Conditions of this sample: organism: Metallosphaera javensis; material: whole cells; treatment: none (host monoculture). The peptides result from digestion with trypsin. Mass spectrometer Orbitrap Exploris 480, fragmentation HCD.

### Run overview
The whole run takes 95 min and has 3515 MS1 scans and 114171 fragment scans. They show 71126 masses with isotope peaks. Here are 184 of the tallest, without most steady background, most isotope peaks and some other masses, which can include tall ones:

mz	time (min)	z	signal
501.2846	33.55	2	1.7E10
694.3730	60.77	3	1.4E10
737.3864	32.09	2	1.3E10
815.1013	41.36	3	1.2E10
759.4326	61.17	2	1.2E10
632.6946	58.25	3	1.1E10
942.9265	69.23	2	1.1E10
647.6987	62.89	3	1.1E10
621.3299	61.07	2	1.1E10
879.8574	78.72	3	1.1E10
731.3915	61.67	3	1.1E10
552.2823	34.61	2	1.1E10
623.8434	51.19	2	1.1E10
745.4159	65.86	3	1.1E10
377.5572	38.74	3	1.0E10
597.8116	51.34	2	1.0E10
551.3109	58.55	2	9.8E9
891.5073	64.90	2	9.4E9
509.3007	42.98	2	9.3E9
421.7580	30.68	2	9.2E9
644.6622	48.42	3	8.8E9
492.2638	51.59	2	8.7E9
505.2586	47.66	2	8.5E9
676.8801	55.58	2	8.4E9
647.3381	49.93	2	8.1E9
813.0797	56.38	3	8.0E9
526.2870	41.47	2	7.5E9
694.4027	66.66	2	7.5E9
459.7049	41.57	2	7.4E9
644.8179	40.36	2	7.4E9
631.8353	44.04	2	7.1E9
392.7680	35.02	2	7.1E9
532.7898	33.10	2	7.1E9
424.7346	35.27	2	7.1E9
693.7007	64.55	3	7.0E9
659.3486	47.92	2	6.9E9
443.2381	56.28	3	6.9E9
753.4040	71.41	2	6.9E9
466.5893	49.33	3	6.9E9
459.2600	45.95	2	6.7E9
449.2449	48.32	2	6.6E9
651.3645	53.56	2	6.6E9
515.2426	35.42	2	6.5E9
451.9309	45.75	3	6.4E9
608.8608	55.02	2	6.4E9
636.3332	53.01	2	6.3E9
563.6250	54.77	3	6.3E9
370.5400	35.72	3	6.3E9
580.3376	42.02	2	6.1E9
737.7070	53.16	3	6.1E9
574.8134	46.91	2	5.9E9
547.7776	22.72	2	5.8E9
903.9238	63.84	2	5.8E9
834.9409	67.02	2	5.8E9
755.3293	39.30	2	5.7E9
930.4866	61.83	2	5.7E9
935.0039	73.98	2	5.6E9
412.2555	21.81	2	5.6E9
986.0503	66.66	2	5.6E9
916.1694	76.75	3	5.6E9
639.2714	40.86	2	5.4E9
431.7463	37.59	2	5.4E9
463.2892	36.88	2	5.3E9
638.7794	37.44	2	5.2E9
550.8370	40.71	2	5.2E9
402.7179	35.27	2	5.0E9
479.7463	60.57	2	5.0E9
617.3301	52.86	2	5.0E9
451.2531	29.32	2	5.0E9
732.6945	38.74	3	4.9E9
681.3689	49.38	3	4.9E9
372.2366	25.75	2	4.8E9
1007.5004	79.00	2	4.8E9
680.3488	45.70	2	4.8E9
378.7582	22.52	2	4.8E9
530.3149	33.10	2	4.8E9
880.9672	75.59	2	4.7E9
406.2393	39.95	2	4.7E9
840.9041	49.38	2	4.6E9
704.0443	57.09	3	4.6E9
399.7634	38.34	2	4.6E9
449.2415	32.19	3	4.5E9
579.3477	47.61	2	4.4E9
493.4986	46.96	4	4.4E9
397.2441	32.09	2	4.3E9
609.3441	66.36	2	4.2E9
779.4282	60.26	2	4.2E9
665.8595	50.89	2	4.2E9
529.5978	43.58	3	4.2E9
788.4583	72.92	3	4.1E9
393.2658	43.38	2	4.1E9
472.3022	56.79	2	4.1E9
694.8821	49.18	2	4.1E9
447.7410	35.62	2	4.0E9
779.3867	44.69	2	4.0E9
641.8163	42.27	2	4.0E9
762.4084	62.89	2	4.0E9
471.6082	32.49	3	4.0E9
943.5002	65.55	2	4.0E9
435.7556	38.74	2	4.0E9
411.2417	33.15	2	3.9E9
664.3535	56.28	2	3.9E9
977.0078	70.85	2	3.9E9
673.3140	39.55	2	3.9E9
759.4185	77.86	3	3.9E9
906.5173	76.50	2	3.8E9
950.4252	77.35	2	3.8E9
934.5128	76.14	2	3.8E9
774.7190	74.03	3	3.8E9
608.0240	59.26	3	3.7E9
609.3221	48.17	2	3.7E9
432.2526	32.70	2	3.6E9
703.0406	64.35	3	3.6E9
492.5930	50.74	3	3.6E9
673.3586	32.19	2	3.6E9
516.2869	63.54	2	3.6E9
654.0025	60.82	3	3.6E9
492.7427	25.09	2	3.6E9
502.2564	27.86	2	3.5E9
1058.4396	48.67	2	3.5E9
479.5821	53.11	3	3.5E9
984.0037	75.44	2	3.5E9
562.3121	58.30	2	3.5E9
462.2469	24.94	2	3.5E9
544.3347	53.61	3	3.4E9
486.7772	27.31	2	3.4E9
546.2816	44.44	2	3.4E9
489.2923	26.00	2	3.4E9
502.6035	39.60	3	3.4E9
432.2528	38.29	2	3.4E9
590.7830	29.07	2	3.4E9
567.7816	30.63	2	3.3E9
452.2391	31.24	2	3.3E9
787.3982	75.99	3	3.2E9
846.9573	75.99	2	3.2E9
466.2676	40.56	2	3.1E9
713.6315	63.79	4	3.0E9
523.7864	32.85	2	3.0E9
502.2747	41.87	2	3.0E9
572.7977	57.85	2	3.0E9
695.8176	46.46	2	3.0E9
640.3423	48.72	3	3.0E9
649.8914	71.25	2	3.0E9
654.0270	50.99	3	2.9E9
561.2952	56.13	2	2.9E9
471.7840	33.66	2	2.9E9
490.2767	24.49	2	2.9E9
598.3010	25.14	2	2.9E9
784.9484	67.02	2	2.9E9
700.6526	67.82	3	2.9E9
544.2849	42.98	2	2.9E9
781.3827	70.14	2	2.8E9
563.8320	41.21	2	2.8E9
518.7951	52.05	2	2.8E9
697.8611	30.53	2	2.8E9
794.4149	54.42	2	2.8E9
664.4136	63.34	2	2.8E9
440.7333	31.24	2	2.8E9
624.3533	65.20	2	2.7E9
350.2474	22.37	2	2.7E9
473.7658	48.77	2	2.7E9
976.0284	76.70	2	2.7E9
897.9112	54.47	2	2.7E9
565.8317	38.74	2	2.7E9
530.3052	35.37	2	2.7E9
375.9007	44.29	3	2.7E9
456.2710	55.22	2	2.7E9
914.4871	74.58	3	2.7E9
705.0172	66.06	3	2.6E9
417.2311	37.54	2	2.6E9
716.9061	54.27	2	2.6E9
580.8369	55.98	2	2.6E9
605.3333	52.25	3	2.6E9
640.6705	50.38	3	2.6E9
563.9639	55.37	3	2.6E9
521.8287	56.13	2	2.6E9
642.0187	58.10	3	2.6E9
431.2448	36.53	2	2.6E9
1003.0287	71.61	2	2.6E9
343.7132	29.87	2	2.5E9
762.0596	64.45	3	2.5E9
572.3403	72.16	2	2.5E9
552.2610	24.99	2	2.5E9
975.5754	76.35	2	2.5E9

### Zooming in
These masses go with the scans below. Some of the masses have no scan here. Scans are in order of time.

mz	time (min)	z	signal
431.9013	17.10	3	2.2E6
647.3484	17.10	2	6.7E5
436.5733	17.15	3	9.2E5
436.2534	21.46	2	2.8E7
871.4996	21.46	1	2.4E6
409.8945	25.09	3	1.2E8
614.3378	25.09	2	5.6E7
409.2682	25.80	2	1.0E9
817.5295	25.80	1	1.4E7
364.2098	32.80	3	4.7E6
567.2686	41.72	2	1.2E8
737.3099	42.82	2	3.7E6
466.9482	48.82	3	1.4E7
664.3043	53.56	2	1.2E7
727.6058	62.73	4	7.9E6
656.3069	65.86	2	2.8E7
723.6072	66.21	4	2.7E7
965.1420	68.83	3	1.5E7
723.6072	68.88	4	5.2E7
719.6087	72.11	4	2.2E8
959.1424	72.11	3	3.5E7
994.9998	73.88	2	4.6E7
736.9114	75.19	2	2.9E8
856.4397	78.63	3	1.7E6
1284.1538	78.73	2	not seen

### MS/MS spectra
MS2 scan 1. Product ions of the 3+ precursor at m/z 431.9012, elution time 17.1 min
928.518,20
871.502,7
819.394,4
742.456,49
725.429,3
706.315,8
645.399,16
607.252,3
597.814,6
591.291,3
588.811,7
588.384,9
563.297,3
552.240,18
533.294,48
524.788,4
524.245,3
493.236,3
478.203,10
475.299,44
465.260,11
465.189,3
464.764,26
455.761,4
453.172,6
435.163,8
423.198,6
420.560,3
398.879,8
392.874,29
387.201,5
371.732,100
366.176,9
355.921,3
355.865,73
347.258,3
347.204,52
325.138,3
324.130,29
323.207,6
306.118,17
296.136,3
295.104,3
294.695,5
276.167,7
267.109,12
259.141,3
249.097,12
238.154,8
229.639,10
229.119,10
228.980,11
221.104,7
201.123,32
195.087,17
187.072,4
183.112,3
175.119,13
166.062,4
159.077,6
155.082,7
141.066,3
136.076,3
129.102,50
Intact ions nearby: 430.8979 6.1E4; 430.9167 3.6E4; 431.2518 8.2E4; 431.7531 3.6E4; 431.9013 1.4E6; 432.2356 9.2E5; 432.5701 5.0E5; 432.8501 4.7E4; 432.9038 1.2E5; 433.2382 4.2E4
Marked peaks: y1 +R at 175.119; y2 +T at 276.167; y3 +A at 347.204; y4 +K at 475.299; y4(2+) at 238.154; y5 +L at 588.384; y5(2+) at 294.695; y6 +G at 645.399; y6(2+) at 323.207; y7 +P at 742.456; y7(2+) at 371.732; y8 +E at 871.502; y9 +G at 928.518; y9(2+) at 464.764; y10(2+) +H at 533.294; y10(3+) at 355.865; y11(2+) +E at 597.814; y11(3+) at 398.879; b2 +VE at 229.119; b3 +H at 366.176; b4 +G at 423.198; b5 +E at 552.240; b7 +PG at 706.315; b8 +L at 819.394; y2-NH3 at 259.141; y4-NH3(2+) at 229.639; y7-NH3 at 725.429; y9-H2O(2+) at 455.761; y11-H2O(2+) at 588.811; a2 at 201.123; a5 at 524.245; int. PG at 155.082; int. GE-CO at 159.077; int. GE at 187.072; int. HG at 195.087; int. EH-H2O at 249.097; int. EH at 267.109; int. EHG-H2O at 306.118; int. EHG at 324.130; int. EHGE at 453.172
Putative peptide: VEHGEPGLKATR, probability 0.99

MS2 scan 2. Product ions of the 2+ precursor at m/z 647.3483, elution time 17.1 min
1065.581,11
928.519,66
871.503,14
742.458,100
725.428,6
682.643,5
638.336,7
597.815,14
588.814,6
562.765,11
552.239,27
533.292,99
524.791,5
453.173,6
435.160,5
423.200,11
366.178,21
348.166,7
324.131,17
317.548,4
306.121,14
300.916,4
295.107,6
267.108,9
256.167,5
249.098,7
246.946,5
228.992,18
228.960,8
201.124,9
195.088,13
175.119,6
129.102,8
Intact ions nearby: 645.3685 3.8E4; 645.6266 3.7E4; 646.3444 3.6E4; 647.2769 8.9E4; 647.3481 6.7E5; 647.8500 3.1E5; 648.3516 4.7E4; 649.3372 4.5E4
Same neutral mass as scan 1, in a different charge state and at about the same time. Recurring here: scan 1's b4, b5, y1, y7, y8, y9, y10(2+) and y11(2+).
Marked peaks: y1 +R at 175.119; y7 at 742.458; y8 +E at 871.503; y9 +G at 928.519; y10 +H at 1065.581; y10(2+) at 533.292; y11(2+) +E at 597.815; b3 +VEH at 366.178; b4 +G at 423.200; b5 +E at 552.239; y7-NH3 at 725.428; y11-H2O(2+) at 588.814; b3-H2O at 348.166; a2 at 201.124; parent-H2O(2+) at 638.336; int. HG at 195.088; int. EH-H2O at 249.098; int. EH at 267.108; int. EHG-H2O at 306.121; int. EHG at 324.131; int. EHGE at 453.173
Putative peptide: VEHGEPGLKATR, probability 0.99

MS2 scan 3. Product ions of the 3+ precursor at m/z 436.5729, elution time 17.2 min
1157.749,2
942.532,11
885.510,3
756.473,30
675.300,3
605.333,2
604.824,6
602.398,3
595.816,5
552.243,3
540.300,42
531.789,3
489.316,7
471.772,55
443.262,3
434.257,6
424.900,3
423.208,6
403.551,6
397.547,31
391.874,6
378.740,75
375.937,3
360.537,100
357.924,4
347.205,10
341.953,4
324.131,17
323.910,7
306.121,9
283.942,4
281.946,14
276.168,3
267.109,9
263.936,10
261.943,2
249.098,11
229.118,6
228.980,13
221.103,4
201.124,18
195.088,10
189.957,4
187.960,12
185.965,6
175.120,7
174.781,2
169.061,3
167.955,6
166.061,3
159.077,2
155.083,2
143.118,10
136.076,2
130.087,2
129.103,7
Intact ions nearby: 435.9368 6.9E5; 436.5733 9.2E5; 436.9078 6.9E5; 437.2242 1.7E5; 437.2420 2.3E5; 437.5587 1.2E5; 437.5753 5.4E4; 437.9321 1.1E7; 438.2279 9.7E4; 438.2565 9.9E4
Compared with scan 2, the neutral mass is about 14.01 Da heavier. Shared peaks include that scan's b5 and y1. Moved by the same mass, divided by the ion's charge: scan 2's y7 to 756.473, y8 to 885.510, y9 to 942.532, y10(2+) to 540.300, y11(2+) to 604.824.
Marked peaks: y1 +R at 175.120; y2 +T at 276.168; y3 +A at 347.205; y4 +K[Methyl] at 489.316; y5 +L at 602.398; y7 +PG at 756.473; y7(2+) at 378.740; y8 +E at 885.510; y8(2+) at 443.262; y9 +G at 942.532; y9(2+) at 471.772; y10(2+) +H at 540.300; y10(3+) at 360.537; y11(2+) +E at 604.824; y11(3+) at 403.551; b2 +VE at 229.118; b5 +HGE at 552.243; y8-H2O(2+) at 434.257; y10-NH3(2+) at 531.789; y11-H2O(2+) at 595.816; a2 at 201.124; int. PG at 155.083; int. HG at 195.088; int. EH-H2O at 249.098; int. EH at 267.109; int. EHG-H2O at 306.121; int. EHG at 324.131
Putative peptide: VEHGEPGLK[Methyl]ATR, probability 0.90

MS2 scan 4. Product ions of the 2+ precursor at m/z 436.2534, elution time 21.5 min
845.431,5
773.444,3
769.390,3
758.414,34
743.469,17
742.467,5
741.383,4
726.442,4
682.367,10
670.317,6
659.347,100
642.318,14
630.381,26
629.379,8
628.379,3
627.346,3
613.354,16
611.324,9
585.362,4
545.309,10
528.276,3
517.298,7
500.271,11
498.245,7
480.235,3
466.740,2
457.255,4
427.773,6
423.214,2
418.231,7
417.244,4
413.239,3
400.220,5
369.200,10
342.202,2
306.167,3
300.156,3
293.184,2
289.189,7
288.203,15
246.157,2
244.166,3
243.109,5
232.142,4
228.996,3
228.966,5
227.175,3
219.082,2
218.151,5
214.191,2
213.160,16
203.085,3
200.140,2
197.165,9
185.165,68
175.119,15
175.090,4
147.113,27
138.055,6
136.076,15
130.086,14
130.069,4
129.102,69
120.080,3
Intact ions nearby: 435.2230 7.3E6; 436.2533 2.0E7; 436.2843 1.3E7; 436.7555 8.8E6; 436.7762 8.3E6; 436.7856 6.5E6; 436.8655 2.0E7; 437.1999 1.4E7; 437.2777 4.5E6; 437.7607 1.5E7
Marked peaks: y1 +R at 175.119; y2 +L at 288.203; y3 +E at 417.244; y4 +Q at 545.309; y5 +N at 659.347; y6 +V at 758.414; b2 +IV at 213.160; y3-NH3 at 400.220; y4-NH3 at 528.276; y5-NH3 at 642.318; y6-NH3 at 741.383; a2 at 185.165; int. NQ at 243.109
Putative peptide: IVNQELR, probability 0.95
Likely co-fragmented peptide: MAM[Oxidation]NYAIEHGR/3 at m/z 436.87, with b2 at 203.085; y2 at 232.142; y3 at 369.200; y4 at 498.245; y5 at 611.324; y6 at 682.367; y7 at 845.431

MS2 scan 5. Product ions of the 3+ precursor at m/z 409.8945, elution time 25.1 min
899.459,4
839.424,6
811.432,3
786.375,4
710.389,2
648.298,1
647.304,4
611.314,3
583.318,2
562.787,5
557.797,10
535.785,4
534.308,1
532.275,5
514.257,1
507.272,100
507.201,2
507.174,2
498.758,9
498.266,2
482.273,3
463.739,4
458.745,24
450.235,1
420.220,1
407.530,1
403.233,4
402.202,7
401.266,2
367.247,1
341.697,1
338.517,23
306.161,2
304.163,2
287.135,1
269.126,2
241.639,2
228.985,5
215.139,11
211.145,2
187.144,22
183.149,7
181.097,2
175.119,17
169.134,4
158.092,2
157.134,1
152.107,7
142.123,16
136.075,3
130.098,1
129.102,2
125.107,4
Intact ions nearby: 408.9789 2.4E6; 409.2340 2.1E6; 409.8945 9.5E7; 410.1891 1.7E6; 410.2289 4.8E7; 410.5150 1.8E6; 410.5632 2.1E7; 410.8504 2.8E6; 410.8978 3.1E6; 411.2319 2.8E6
Marked peaks: y1 +R at 175.119; y2 +E at 304.163; y3 +V at 403.233; y4 +E at 532.275; y5 +D at 647.304; y6(2+) +R at 402.202; y7(2+) +I at 458.745; y8(2+) +P at 507.272; y8(3+) at 338.517; y9(2+) +T at 557.797; b2 +LT at 215.139; y1-NH3 at 158.092; y2-NH3 at 287.135; y4-H2O at 514.257; y6-NH3 at 786.375; y7-NH3 at 899.459; y7-NH3(2+) at 450.235; y8-H2O(2+) at 498.266; y8-NH3(2+) at 498.758; a2 at 187.144; int. PI-CO at 183.149; int. PI at 211.145; int. PIR at 367.247; int. PIRD at 482.273; int. PIRDE at 611.314; int. PIRDEV at 710.389
Putative peptide: LTPIRDEVER, probability 0.99

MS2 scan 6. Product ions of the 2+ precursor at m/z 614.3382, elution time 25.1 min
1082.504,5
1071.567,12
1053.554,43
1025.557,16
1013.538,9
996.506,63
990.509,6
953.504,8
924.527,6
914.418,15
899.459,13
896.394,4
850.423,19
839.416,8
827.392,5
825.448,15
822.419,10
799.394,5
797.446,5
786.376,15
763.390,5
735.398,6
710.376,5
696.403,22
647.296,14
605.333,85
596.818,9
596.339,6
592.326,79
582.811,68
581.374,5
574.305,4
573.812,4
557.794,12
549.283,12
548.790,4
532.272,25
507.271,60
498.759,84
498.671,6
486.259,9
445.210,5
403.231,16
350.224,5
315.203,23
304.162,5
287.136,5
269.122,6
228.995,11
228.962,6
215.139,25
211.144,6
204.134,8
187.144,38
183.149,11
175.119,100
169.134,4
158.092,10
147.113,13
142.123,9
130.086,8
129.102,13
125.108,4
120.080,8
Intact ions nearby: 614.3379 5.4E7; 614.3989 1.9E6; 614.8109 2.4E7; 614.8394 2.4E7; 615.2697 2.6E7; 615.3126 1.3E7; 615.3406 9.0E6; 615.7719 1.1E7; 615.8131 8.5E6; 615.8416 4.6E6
The same neutral mass as scan 5, in a different charge state and at about the same time. Shared peaks include that scan's b2, y1, y2, y3, y4, y5, y8(2+) and y9(2+).
Marked peaks: y1 +R at 175.119; y2 +E at 304.162; y3 +V at 403.231; y4 +E at 532.272; y5 +D at 647.296; y8 +PIR at 1013.538; y8(2+) at 507.271; y9(2+) +T at 557.794; b2 +LT at 215.139; b5 +PIR at 581.374; b6 +D at 696.403; b7 +E at 825.448; b8 +V at 924.527; b9 +E at 1053.554; y1-NH3 at 158.092; y2-NH3 at 287.136; y6-NH3 at 786.376; y7-NH3 at 899.459; y8-NH3 at 996.506; y8-NH3(2+) at 498.759; y9-H2O(2+) at 548.790; y9-NH3(2+) at 549.283; a2 at 187.144; a7 at 797.446; a9 at 1025.557; parent-H2O(2+) at 605.333; int. PI-CO at 183.149; int. PI at 211.144
Putative peptide: LTPIRDEVER, probability 0.99
Likely co-fragmented peptide: RM[Oxidation]GVYGFSPAK/2 at m/z 614.81, with y1 at 147.113; y3 at 315.203; b7 at 827.392; b8 at 914.418; b10 at 1082.504

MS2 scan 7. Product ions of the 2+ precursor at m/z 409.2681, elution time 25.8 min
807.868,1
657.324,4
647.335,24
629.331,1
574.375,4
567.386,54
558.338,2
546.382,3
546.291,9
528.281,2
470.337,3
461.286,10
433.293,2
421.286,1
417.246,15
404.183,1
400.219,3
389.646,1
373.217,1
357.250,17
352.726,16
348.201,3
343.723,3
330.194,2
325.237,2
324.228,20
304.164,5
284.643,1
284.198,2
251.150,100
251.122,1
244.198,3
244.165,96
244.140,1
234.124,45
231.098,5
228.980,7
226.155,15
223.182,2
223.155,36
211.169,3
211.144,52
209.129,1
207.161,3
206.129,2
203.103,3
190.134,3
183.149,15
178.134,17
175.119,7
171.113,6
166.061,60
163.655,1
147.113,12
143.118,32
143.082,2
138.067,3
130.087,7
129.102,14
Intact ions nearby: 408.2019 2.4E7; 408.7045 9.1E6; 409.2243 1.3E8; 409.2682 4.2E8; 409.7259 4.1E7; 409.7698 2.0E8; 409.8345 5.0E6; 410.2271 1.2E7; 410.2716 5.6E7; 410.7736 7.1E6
Marked peaks: y1 +K at 147.113; y2 +P at 244.165; y3 +L at 357.250; y4 +L at 470.337; y5 +P at 567.386; y5(2+) at 284.198; y6(2+) +H at 352.726; b2 +LH at 251.150; b3 +P at 348.201; b4 +L at 461.286; b5 +L at 574.375; y1-H2O at 129.102; y1-NH3 at 130.087; y2-H2O at 226.155; b3-H2O at 330.194; a2 at 223.155; a4 at 433.293; int. PL-CO at 183.149; int. PL at 211.144; int. PLL at 324.228
Putative peptide: LHPLLPK, probability 0.99

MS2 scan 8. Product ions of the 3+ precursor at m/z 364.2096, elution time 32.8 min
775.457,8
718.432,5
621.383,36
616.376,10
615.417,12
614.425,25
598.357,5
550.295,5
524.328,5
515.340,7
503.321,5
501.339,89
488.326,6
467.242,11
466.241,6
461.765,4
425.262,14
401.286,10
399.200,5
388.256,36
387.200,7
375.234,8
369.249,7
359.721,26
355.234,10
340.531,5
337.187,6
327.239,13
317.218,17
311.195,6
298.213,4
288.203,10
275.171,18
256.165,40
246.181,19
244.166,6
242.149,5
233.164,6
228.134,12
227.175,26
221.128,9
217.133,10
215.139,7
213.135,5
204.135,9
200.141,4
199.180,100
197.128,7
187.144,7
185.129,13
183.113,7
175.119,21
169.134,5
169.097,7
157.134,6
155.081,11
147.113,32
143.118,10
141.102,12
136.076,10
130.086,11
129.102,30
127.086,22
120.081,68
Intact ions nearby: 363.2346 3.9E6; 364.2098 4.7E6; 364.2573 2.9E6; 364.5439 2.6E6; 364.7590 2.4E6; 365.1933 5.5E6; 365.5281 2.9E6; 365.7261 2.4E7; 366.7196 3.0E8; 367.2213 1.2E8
Marked peaks: y1 +R at 175.119; y2 +I at 288.203; y3 +H at 425.262; y3(2+) at 213.135; y4 +V at 524.328; y5 +P at 621.383; y5(2+) at 311.195; y6 +P at 718.432; y6(2+) at 359.721; y7 +G at 775.457; y8(2+) +F at 461.765; y9(3+) +P at 340.531; b2 +AP at 169.097; a2 at 141.102; int. PFGP at 399.200; imm. F at 120.081
Putative peptide: APFGPPVHIR, probability 0.99

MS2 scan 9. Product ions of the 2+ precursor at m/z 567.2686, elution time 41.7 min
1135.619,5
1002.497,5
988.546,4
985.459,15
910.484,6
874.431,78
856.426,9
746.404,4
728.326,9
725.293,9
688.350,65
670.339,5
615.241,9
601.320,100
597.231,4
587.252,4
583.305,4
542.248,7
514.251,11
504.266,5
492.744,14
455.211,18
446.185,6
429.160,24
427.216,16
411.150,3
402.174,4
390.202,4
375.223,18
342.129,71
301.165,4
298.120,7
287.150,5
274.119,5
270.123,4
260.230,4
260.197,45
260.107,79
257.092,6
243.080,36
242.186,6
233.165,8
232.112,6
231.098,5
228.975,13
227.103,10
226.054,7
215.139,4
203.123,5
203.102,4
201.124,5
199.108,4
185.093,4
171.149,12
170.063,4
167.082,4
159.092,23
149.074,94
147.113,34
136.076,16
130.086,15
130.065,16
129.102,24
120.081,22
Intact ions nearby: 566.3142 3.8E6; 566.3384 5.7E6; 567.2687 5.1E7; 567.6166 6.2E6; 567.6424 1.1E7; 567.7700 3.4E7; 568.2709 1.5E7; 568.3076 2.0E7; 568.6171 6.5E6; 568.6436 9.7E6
Marked peaks: y1 +K at 147.113; y2 +I at 260.197; y3 +D at 375.223; y4 +E at 504.266; y5 +P at 601.320; y5(2+) at 301.165; y6 +S at 688.350; y7 +W at 874.431; y8 +Q at 1002.497; b2 +MQ at 260.107; b3 +W at 446.185; y1-H2O at 129.102; y1-NH3 at 130.086; y2-H2O at 242.186; y5-H2O at 583.305; y6-H2O at 670.339; y7-H2O at 856.426; y8-NH3 at 985.459; y8-H2O(2+) at 492.744; b2-NH3 at 243.080; b3-NH3 at 429.160; a2 at 232.112; int. SP-H2O at 167.082; int. SP at 185.093; int. PE-CO at 199.108; int. PE at 227.103; int. WS at 274.119; int. PED at 342.129; int. QWS at 402.174; int. PEDI at 455.211; imm. W at 159.092
Putative peptide: MQWSPEDIK, probability 0.99

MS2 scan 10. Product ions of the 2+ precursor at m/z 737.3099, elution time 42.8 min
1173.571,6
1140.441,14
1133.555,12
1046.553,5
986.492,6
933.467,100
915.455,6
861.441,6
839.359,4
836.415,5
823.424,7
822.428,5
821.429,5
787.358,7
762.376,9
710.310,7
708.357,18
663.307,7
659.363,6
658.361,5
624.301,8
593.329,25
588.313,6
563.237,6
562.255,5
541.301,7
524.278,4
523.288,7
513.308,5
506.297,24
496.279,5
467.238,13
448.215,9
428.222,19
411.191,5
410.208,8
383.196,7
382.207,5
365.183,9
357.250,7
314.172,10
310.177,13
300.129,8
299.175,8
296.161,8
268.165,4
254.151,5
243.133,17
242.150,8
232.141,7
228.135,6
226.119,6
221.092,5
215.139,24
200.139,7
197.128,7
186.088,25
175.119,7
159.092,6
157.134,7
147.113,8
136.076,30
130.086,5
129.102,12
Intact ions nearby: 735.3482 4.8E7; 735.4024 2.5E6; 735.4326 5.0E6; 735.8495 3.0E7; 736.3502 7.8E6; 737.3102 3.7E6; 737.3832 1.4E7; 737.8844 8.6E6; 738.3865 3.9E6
Marked peaks: y1 +R at 175.119; y2 +G at 232.141; y4 +SE at 448.215; y5 +D at 563.237; y6 +F at 710.310; y7 +E at 839.359; y10 +GDE at 1140.441; b2 +YG at 221.092; imm. Y at 136.076
Putative peptide: YGIGDEEFDSEGR, probability 0.90

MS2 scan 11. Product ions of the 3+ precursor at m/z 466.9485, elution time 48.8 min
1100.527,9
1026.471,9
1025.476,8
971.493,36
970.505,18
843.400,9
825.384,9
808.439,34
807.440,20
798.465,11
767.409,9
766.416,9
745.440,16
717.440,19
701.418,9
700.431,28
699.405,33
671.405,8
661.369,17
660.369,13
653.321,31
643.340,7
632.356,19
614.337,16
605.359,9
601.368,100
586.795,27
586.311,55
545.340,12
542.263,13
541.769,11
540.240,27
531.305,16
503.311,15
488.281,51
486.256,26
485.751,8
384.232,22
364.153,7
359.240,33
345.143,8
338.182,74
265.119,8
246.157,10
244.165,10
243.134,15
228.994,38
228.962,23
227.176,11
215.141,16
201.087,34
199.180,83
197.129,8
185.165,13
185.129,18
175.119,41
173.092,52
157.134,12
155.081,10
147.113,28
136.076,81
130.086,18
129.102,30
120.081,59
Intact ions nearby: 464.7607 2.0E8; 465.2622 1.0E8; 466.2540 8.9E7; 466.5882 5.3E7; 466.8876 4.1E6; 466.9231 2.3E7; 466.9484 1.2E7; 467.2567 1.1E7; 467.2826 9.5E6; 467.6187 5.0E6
Marked peaks: y1 +R at 175.119; y2 +A at 246.157; y3 +L at 359.240; y4 +T[Formyl] at 488.281; y5 +L at 601.368; y6 +V at 700.431; b6 at 586.311; b7 +L at 699.405; b8 +V at 798.465; a7 at 671.405; int. GGTE at 345.143
Putative peptide: LKGGTELVLT[Formyl]LAR, probability 0.90

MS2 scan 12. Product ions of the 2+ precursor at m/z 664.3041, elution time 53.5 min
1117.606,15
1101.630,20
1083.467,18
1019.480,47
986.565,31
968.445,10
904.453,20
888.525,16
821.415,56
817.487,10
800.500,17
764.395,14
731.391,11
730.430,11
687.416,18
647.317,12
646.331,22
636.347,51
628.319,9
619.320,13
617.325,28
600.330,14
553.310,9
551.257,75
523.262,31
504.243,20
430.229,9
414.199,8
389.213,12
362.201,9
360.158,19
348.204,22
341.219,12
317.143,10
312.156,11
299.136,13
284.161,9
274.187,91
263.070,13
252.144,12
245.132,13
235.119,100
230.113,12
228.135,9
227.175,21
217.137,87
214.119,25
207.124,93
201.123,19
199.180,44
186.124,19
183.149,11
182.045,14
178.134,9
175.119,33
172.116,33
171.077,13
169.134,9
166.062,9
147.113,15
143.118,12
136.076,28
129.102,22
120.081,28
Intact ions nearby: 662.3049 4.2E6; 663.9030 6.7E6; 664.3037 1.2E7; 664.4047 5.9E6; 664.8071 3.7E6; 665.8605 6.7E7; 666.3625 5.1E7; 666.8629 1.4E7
Marked peaks: y1 +R at 175.119; y2 +V at 274.187; y3 +D at 389.213; y4 +D at 504.243; y5 +I at 617.325; y6 +F at 764.395; y7 +G at 821.415; y8 +M[Oxidation] at 968.445; y9 +D at 1083.467; b2 +ML at 245.132; b3 +D at 360.158; y8-CH4SO at 904.453; y9-CH4SO at 1019.480; a2 at 217.137; imm. F at 120.081
Putative peptide: MLDM[Oxidation]GFIDDVR, probability 0.99

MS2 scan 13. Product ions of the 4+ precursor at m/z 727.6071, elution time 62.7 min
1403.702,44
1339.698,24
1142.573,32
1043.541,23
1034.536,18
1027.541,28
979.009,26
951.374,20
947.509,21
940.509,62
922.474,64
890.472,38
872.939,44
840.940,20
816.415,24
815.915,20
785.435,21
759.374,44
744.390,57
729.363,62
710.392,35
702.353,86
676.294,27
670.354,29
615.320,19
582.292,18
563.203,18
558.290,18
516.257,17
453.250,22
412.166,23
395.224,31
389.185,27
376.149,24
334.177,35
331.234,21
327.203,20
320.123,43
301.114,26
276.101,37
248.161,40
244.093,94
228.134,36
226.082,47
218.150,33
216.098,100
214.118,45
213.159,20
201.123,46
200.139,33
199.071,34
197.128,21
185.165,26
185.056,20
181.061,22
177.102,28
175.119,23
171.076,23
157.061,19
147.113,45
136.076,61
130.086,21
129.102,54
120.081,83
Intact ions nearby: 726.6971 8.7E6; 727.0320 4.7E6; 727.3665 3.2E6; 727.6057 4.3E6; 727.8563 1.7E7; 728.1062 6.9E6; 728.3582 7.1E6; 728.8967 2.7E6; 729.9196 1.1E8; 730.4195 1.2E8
Marked peaks: y1 +K at 147.113; y2 +A at 218.150; y3 +L at 331.234; y7 at 785.435; y12 at 1403.702; y12(2+) at 702.353; y13(2+) +N at 759.374; y14(2+) +L at 815.915; y15(2+) +N at 872.939; y15(3+) at 582.292; b2 +NE at 244.093; b3 +G at 301.114; b5 +FD at 563.203; y1-H2O at 129.102; y1-NH3 at 130.086; y2-H2O at 200.139; y2-NH3 at 201.123; y12-CH4SO at 1339.698; y12-CH4SO(2+) at 670.354; y15-CH4SO(2+) at 840.940; b2-H2O at 226.082; a2 at 216.098; int. GFD at 320.123; int. PYD at 376.149; int. M[Oxidation]QI at 389.185; imm. F at 120.081; imm. Y at 136.076; y14(2+) M+1 at 816.415
Putative peptide: NEGFDVM[Oxidation]QIINLNPYDKDHAM[Oxidation]VLAK, probability 0.90

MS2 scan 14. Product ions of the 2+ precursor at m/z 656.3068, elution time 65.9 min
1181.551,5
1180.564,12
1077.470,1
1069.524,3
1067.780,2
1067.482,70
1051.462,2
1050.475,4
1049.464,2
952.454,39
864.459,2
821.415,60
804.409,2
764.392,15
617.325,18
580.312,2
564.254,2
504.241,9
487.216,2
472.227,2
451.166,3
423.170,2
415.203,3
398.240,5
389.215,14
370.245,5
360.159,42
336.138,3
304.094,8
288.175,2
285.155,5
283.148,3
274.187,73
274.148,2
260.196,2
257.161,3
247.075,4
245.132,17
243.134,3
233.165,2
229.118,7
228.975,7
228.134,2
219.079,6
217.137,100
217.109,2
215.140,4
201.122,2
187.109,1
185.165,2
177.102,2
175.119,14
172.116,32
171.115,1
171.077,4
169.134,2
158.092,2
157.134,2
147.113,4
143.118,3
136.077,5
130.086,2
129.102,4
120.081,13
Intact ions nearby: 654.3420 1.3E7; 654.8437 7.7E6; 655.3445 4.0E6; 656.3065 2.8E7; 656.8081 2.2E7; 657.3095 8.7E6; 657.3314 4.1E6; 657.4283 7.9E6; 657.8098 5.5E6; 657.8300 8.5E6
Against scan 12, this peptide measures about 15.99 Da lighter. Recurring here: that scan's b3, y1, y2, y3, y4, y5, y6 and y7. Moved by the same mass: scan 12's y8 to 952.454, y9 to 1067.482.
Marked peaks: y1 +R at 175.119; y2 +V at 274.187; y3 +D at 389.215; y4 +D at 504.241; y5 +I at 617.325; y6 +F at 764.392; y7 +G at 821.415; y8 +M at 952.454; y9 +D at 1067.482; y10 +L at 1180.564; b2 +ML at 245.132; b3 +D at 360.159; y1-NH3 at 158.092; y2-NH3 at 257.161; y4-NH3 at 487.216; y9-H2O at 1049.464; a2 at 217.137; int. LD-CO at 201.122; int. DM-CO at 219.079; int. LD at 229.118; int. DM at 247.075; int. DMG at 304.094; int. MGF at 336.138; int. DMGF at 451.166; imm. F at 120.081
Putative peptide: MLDMGFIDDVR, probability 0.99

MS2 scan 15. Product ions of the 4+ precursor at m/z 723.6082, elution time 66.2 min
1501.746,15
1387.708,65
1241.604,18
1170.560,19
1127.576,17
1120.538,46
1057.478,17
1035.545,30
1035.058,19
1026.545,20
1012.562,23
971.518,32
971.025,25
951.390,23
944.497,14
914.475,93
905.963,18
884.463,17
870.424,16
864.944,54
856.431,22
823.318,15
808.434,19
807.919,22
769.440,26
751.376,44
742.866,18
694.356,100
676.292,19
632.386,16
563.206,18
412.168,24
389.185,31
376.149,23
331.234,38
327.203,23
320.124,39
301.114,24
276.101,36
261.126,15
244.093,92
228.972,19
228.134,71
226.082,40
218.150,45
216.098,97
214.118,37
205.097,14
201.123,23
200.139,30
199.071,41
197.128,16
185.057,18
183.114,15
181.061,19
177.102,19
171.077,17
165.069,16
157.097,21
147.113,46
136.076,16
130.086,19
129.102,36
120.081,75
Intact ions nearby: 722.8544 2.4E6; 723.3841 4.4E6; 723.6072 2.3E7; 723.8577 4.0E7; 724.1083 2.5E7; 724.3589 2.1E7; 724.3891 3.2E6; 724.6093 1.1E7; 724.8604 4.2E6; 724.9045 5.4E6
Compared with scan 13, the neutral mass is about 16.00 Da lighter. Recurring here: that scan's b2, b3, b5, y1, y2 and y3. Moved by the same mass, divided by the ion's charge: scan 13's y7 to 769.440, y12 to 1387.708, y12(2+) to 694.356, y13(2+) to 751.376, y14(2+) to 807.919.
Marked peaks: y1 +K at 147.113; y2 +A at 218.150; y3 +L at 331.234; y6 +AMV at 632.386; y7 +H at 769.440; y8 +D at 884.463; y9 +K at 1012.562; y12 +PYD at 1387.708; y12(2+) at 694.356; y13 +N at 1501.746; y13(2+) at 751.376; y14(2+) +L at 807.919; y15(2+) +N at 864.944; b2 +NE at 244.093; b3 +G at 301.114; b5 +FD at 563.206; y1-H2O at 129.102; y1-NH3 at 130.086; y2-H2O at 200.139; y2-NH3 at 201.123; y13-NH3(2+) at 742.866; y15-NH3(2+) at 856.431; b2-H2O at 226.082; a2 at 216.098; int. GF-CO at 177.102; int. GF at 205.097; int. IN at 228.134; int. PY at 261.126; int. M[Oxidation]Q at 276.101; int. GFD at 320.124; int. PYD at 376.149; int. M[Oxidation]QI at 389.185; imm. F at 120.081; imm. Y at 136.076
Putative peptide: NEGFDVM[Oxidation]QIINLNPYDKDHAMVLAK, probability 0.99

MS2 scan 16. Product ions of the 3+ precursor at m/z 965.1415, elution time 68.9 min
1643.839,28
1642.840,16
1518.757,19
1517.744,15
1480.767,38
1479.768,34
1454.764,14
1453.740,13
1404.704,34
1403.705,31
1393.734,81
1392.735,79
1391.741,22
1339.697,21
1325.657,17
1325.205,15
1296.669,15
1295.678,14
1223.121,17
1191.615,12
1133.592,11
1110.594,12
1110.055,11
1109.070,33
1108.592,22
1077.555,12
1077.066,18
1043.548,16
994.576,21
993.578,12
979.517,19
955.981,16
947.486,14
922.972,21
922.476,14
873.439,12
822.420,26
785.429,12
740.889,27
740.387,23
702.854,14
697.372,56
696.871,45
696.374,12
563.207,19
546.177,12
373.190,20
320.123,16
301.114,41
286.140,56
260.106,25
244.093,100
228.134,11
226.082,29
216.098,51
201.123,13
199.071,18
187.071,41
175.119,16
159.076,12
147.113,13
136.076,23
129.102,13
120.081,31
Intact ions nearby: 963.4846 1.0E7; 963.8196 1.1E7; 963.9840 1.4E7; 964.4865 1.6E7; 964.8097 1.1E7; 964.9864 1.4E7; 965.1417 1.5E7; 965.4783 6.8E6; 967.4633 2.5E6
Marked peaks: y1 +K at 147.113; y7 at 785.429; y12 at 1403.705; y13 +N at 1517.744; b2 +NE at 244.093; b3 +G at 301.114; b5 +FD at 563.207; y1-H2O at 129.102; y2-NH3 at 201.123; y12-CH4SO at 1339.697; y13-CH4SO at 1453.740; b2-H2O at 226.082; b5-NH3 at 546.177; a2 at 216.098; int. GFD at 320.123; int. MQI at 373.190; imm. F at 120.081; imm. Y at 136.076; y12 M+1 at 1404.704; y13 M+1 at 1518.757
Putative peptide: NEGFDVMQIINLNPYDKDHAM[Oxidation]VLAK with an M+2 precursor, probability 0.75 / NEGFDVMQIIN[Deamidated]LNPYDKDHAM[Oxidation]VLAK with an M+1 precursor, probability 0.10
A deamidated peptide is hard to tell from a heavier isotope of the unmodified one.

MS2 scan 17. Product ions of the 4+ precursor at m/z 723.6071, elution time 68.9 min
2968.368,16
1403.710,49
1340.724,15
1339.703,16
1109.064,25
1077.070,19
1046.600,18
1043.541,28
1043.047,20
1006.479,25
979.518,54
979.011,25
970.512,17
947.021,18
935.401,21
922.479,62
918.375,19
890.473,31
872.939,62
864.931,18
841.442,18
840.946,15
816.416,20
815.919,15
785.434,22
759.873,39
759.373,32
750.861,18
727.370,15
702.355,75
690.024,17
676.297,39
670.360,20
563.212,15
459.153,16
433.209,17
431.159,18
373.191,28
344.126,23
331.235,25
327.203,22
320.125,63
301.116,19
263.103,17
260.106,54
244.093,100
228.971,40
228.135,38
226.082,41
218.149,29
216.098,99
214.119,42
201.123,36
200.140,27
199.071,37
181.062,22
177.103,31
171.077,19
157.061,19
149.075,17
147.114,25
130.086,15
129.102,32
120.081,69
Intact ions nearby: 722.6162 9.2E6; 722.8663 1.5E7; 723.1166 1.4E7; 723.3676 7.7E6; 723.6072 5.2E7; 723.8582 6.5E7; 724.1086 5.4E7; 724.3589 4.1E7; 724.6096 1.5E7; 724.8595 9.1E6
The same precursor as scan 15, but 3 min later. A modification may sit on another residue here, which would move the fragments between the two sites. The peaks in common include that scan's b2, b3, b5, y1, y2 and y3.
Marked peaks: y1 +K at 147.114; y2 +A at 218.149; y3 +L at 331.235; y7 at 785.434; y12 at 1403.710; y12(2+) at 702.355; y13(2+) +N at 759.373; y14(2+) +L at 815.919; y15(2+) +N at 872.939; b2 +NE at 244.093; b3 +G at 301.116; b5 +FD at 563.212; y1-H2O at 129.102; y1-NH3 at 130.086; y2-H2O at 200.140; y2-NH3 at 201.123; y12-CH4SO at 1339.703; y12-CH4SO(2+) at 670.360; y13-NH3(2+) at 750.861; y15-CH4SO(2+) at 840.946; b2-H2O at 226.082; b4-NH3 at 431.159; a2 at 216.098; int. GFD at 320.125; int. MQI at 373.191; imm. F at 120.081; y13(2+) M+1 at 759.873; y14(2+) M+1 at 816.416; y15-CH4SO(2+) M+1 at 841.442
Putative peptide: NEGFDVMQIINLNPYDKDHAM[Oxidation]VLAK, probability 0.90

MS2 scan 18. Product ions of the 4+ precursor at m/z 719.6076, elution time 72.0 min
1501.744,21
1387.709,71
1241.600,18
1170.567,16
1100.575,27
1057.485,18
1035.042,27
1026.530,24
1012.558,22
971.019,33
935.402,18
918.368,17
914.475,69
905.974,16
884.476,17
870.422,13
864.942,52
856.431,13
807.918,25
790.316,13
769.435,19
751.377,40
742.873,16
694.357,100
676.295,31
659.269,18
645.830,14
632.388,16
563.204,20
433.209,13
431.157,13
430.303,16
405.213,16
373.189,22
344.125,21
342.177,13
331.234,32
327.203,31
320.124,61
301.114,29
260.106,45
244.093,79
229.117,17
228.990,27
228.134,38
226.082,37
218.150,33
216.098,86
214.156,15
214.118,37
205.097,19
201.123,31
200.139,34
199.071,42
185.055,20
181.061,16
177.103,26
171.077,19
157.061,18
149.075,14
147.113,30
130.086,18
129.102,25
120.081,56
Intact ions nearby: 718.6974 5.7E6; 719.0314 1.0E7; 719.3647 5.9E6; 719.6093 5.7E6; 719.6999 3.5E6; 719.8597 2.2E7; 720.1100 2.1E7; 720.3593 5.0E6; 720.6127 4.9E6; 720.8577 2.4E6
Against scan 17, this peptide measures about 16.00 Da lighter. The peaks in common include scan 17's b2, b3, b5, y1, y2 and y3. Moved by the same mass, divided by the ion's charge: scan 17's y7 to 769.435, y12 to 1387.709, y12(2+) to 694.357, y13(2+) to 751.377, y14(2+) to 807.918.
Marked peaks: y1 +K at 147.113; y2 +A at 218.150; y3 +L at 331.234; y4 +V at 430.303; y6 +AM at 632.388; y7 +H at 769.435; y8 +D at 884.476; y9 +K at 1012.558; y11(2+) +YD at 645.830; y12 +P at 1387.709; y12(2+) at 694.357; y13 +N at 1501.744; y13(2+) at 751.377; y14(2+) +L at 807.918; y15(2+) +N at 864.942; b2 +NE at 244.093; b3 +G at 301.114; b5 +FD at 563.204; y1-H2O at 129.102; y1-NH3 at 130.086; y2-H2O at 200.139; y2-NH3 at 201.123; y13-NH3(2+) at 742.873; y15-NH3(2+) at 856.431; b2-H2O at 226.082; b4-NH3 at 431.157; a2 at 216.098; int. GF-CO at 177.103; int. GF at 205.097; int. IN at 228.134; int. MQ at 260.106; int. GFD at 320.124; int. NLN at 342.177; int. MQI at 373.189; imm. F at 120.081
Putative peptide: NEGFDVMQIINLNPYDKDHAMVLAK, probability 0.99

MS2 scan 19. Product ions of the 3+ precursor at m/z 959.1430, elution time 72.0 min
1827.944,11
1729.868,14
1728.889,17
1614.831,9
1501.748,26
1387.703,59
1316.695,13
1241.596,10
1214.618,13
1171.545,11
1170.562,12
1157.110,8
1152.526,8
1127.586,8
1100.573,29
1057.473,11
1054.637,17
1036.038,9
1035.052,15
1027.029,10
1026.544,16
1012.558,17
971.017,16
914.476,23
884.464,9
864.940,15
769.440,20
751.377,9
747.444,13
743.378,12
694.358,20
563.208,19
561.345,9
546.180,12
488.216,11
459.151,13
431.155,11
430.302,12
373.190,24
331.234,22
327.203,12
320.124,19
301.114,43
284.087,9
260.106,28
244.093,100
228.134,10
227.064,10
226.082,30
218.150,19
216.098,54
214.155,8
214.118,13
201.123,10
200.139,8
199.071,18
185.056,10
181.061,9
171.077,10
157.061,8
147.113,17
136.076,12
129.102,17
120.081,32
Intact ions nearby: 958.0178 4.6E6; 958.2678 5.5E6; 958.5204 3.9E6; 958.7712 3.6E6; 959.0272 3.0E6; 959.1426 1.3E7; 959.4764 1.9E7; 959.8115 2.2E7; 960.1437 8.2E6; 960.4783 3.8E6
Same neutral mass as scan 18, in a different charge state and at about the same time. Recurring here: that scan's y7, y8, y9, y12, y12(2+), y13, y13(2+) and y15(2+).
Marked peaks: y1 +K at 147.113; y2 +A at 218.150; y3 +L at 331.234; y4 +V at 430.302; y5 +M at 561.345; y7 +HA at 769.440; y8 +D at 884.464; y9 +K at 1012.558; y10 +D at 1127.586; y12 +PY at 1387.703; y12(2+) at 694.358; y13 +N at 1501.748; y13(2+) at 751.377; y14 +L at 1614.831; y15(2+) +N at 864.940; y20(2+) at 1157.110; y21(2+) +D at 1214.618; b2 +NE at 244.093; b3 +G at 301.114; b5 +FD at 563.208; y1-H2O at 129.102; y2-H2O at 200.139; y2-NH3 at 201.123; b2-H2O at 226.082; b2-NH3 at 227.064; b3-NH3 at 284.087; b4-NH3 at 431.155; b5-NH3 at 546.180; a2 at 216.098; int. IN at 228.134; int. MQ at 260.106; int. GFD at 320.124; int. MQI at 373.190; imm. F at 120.081; imm. Y at 136.076
Putative peptide: NEGFDVMQIINLNPYDKDHAMVLAK, probability 0.99

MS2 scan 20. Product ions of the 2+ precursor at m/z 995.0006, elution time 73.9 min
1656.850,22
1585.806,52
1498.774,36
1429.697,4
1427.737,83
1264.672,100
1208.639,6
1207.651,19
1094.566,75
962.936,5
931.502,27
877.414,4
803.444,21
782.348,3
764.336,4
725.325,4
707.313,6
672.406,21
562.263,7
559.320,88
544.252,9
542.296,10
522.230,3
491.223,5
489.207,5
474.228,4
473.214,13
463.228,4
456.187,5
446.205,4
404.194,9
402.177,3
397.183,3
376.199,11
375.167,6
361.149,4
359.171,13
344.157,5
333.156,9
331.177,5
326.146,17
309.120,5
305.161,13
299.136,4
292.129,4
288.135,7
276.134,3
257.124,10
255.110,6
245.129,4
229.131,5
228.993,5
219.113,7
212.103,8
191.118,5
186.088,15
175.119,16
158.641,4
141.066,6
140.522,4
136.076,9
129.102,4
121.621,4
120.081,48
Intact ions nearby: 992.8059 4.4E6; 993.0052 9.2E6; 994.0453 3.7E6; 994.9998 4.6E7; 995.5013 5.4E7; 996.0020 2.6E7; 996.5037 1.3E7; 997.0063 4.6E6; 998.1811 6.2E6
Marked peaks: -
Putative peptide: no reliable match

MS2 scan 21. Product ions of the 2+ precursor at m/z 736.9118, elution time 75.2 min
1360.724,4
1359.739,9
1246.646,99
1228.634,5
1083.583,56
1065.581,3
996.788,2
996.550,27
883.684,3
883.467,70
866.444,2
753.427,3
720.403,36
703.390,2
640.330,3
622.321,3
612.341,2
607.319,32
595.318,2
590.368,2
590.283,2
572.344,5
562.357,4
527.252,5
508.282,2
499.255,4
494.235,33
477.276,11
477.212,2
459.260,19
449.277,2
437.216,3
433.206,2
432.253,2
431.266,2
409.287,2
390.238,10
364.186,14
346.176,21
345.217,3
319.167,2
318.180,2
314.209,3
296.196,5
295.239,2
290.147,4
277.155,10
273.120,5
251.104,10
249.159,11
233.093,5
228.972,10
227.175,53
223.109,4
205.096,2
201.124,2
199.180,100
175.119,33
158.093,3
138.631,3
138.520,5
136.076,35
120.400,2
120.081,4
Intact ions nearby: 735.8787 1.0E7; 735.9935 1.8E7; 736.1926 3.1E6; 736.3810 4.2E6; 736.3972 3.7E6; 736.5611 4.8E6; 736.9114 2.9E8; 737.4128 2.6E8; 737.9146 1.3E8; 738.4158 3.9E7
Marked peaks: y1 +R at 175.119; y2 +D at 290.147; y3 +F at 437.216; y4 +G at 494.235; y5 +L at 607.319; y6 +I at 720.403; y7 +Y at 883.467; y8 +L at 996.550; y9 +S at 1083.583; y10 +Y at 1246.646; y11 +I at 1359.739; b2 +II at 227.175; b3 +Y at 390.238; y1-NH3 at 158.093; y2-NH3 at 273.120; y4-NH3 at 477.212; y7-NH3 at 866.444; y9-H2O at 1065.581; y10-H2O at 1228.634; b4-H2O at 459.260; b5-H2O at 572.344; a2 at 199.180; int. SL at 201.124; int. GF at 205.096; int. YS-CO at 223.109; int. YS-H2O at 233.093; int. IY-CO at 249.159; int. YS at 251.104; int. IY at 277.155; int. LGF at 318.180; int. IYS-H2O at 346.176; int. IYS at 364.186; int. ILGF at 431.266; int. LGFD at 433.206; int. YSLY at 527.252; imm. F at 120.081; imm. Y at 136.076
Putative peptide: IIYSLYILGFDR, probability 0.99

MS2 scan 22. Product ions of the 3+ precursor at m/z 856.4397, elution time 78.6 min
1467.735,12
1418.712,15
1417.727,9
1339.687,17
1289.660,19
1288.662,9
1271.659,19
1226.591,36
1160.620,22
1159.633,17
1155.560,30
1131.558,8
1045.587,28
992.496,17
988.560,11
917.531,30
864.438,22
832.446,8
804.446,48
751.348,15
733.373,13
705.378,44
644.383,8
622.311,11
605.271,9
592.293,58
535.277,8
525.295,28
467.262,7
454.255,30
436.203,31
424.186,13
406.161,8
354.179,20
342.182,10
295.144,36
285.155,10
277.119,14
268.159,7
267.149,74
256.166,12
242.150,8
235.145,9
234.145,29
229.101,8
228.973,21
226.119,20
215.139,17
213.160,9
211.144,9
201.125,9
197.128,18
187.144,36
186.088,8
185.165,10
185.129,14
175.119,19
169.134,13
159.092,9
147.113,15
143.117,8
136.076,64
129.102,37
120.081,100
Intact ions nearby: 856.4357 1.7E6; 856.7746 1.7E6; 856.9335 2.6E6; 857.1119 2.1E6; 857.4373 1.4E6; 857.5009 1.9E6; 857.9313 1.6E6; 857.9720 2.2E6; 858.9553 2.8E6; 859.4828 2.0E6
Marked peaks: y1 +R at 175.119; y4 +NWF at 622.311; y5 +E at 751.348; y6 +L at 864.438; y7 +Q at 992.496; y8 +Y at 1155.560; y9 +A at 1226.591; y10 +I at 1339.687; y11 +Q at 1467.735; b2 +TI at 215.139; b2-H2O at 197.128; a2 at 187.144; int. QGV at 285.155; int. PQQ at 354.179; int. PQQI at 467.262; imm. F at 120.081; imm. Y at 136.076; imm. W at 159.092
Putative peptide: TIQGVYVNPQQIAYQLENWFR, probability 0.99
Likely co-fragmented peptide: FFEENGAIVIGVSDSK/2 at m/z 856.43, with y1 at 147.113; y2 at 234.145; b2 at 295.144; b3 at 424.186; y4 at 436.203; y6 at 592.293; y7 at 705.378; y8 at 804.446; y9 at 917.531; y11 at 1045.587; y12 at 1159.633; y14 at 1417.727

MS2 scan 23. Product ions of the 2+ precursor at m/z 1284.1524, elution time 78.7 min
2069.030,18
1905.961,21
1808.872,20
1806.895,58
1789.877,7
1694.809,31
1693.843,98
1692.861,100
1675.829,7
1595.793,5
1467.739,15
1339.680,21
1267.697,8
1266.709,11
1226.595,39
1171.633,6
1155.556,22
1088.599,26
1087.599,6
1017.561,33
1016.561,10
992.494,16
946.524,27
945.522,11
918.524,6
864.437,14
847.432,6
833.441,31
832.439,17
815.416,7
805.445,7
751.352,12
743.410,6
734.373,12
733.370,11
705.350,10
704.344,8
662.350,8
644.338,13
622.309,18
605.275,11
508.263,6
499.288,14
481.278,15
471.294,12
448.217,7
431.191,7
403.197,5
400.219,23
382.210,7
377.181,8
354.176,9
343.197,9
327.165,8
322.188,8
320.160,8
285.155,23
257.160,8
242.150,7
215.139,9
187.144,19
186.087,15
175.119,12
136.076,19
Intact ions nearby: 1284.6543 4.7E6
Same neutral mass as scan 22, at another charge and at about the same time. Shared peaks include scan 22's y4, y5, y6, y7, y8, y9, y10 and y11.
Marked peaks: y1 +R at 175.119; y2 +F at 322.188; y3 +W at 508.263; y4 +N at 622.309; y5 +E at 751.352; y6 +L at 864.437; y7 +Q at 992.494; y8 +Y at 1155.556; y9 +A at 1226.595; y10 +I at 1339.680; y11 +Q at 1467.739; y11(2+) at 734.373; y12 +Q at 1595.793; y13 +P at 1692.861; y14 +N at 1806.895; y15 +V at 1905.961; y16 +Y at 2069.030; b2 +TI at 215.139; b3 +Q at 343.197; b4 +G at 400.219; b5 +V at 499.288; b6 +Y at 662.350; y13-NH3 at 1675.829; y14-NH3 at 1789.877; b4-H2O at 382.210; b5-H2O at 481.278; b6-H2O at 644.338; b7-H2O at 743.410; a2 at 187.144; a5 at 471.294; int. QG at 186.087; int. IQ at 242.150; int. QGV at 285.155; int. GVY at 320.160; int. PQQ at 354.176; int. YVN at 377.181; int. QGVY at 448.217; imm. Y at 136.076
Putative peptide: TIQGVYVNPQQIAYQLENWFR, probability 0.99

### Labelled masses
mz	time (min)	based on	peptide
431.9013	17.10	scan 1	VEHGEPGLKATR
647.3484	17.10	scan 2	VEHGEPGLKATR
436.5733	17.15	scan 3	VEHGEPGLK[Methyl]ATR
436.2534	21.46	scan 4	IVNQELR
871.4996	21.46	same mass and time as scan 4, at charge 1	IVNQELR
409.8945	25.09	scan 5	LTPIRDEVER
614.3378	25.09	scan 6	LTPIRDEVER
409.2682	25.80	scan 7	LHPLLPK
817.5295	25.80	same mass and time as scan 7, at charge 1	LHPLLPK
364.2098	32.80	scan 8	APFGPPVHIR
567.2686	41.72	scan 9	MQWSPEDIK
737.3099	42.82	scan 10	YGIGDEEFDSEGR
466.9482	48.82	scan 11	LKGGTELVLT[Formyl]LAR
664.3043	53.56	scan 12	MLDM[Oxidation]GFIDDVR
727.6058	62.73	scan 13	NEGFDVM[Oxidation]QIINLNPYDKDHAM[Oxidation]VLAK
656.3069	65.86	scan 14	MLDMGFIDDVR
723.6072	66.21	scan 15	NEGFDVM[Oxidation]QIINLNPYDKDHAMVLAK
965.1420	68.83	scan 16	NEGFDVMQIINLNPYDKDHAM[Oxidation]VLAK with an M+2 precursor (uncertain)
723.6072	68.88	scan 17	NEGFDVMQIINLNPYDKDHAM[Oxidation]VLAK
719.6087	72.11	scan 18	NEGFDVMQIINLNPYDKDHAMVLAK
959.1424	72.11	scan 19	NEGFDVMQIINLNPYDKDHAMVLAK
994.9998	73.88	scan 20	unassigned
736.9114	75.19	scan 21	IIYSLYILGFDR
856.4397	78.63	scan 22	TIQGVYVNPQQIAYQLENWFR
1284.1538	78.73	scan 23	TIQGVYVNPQQIAYQLENWFR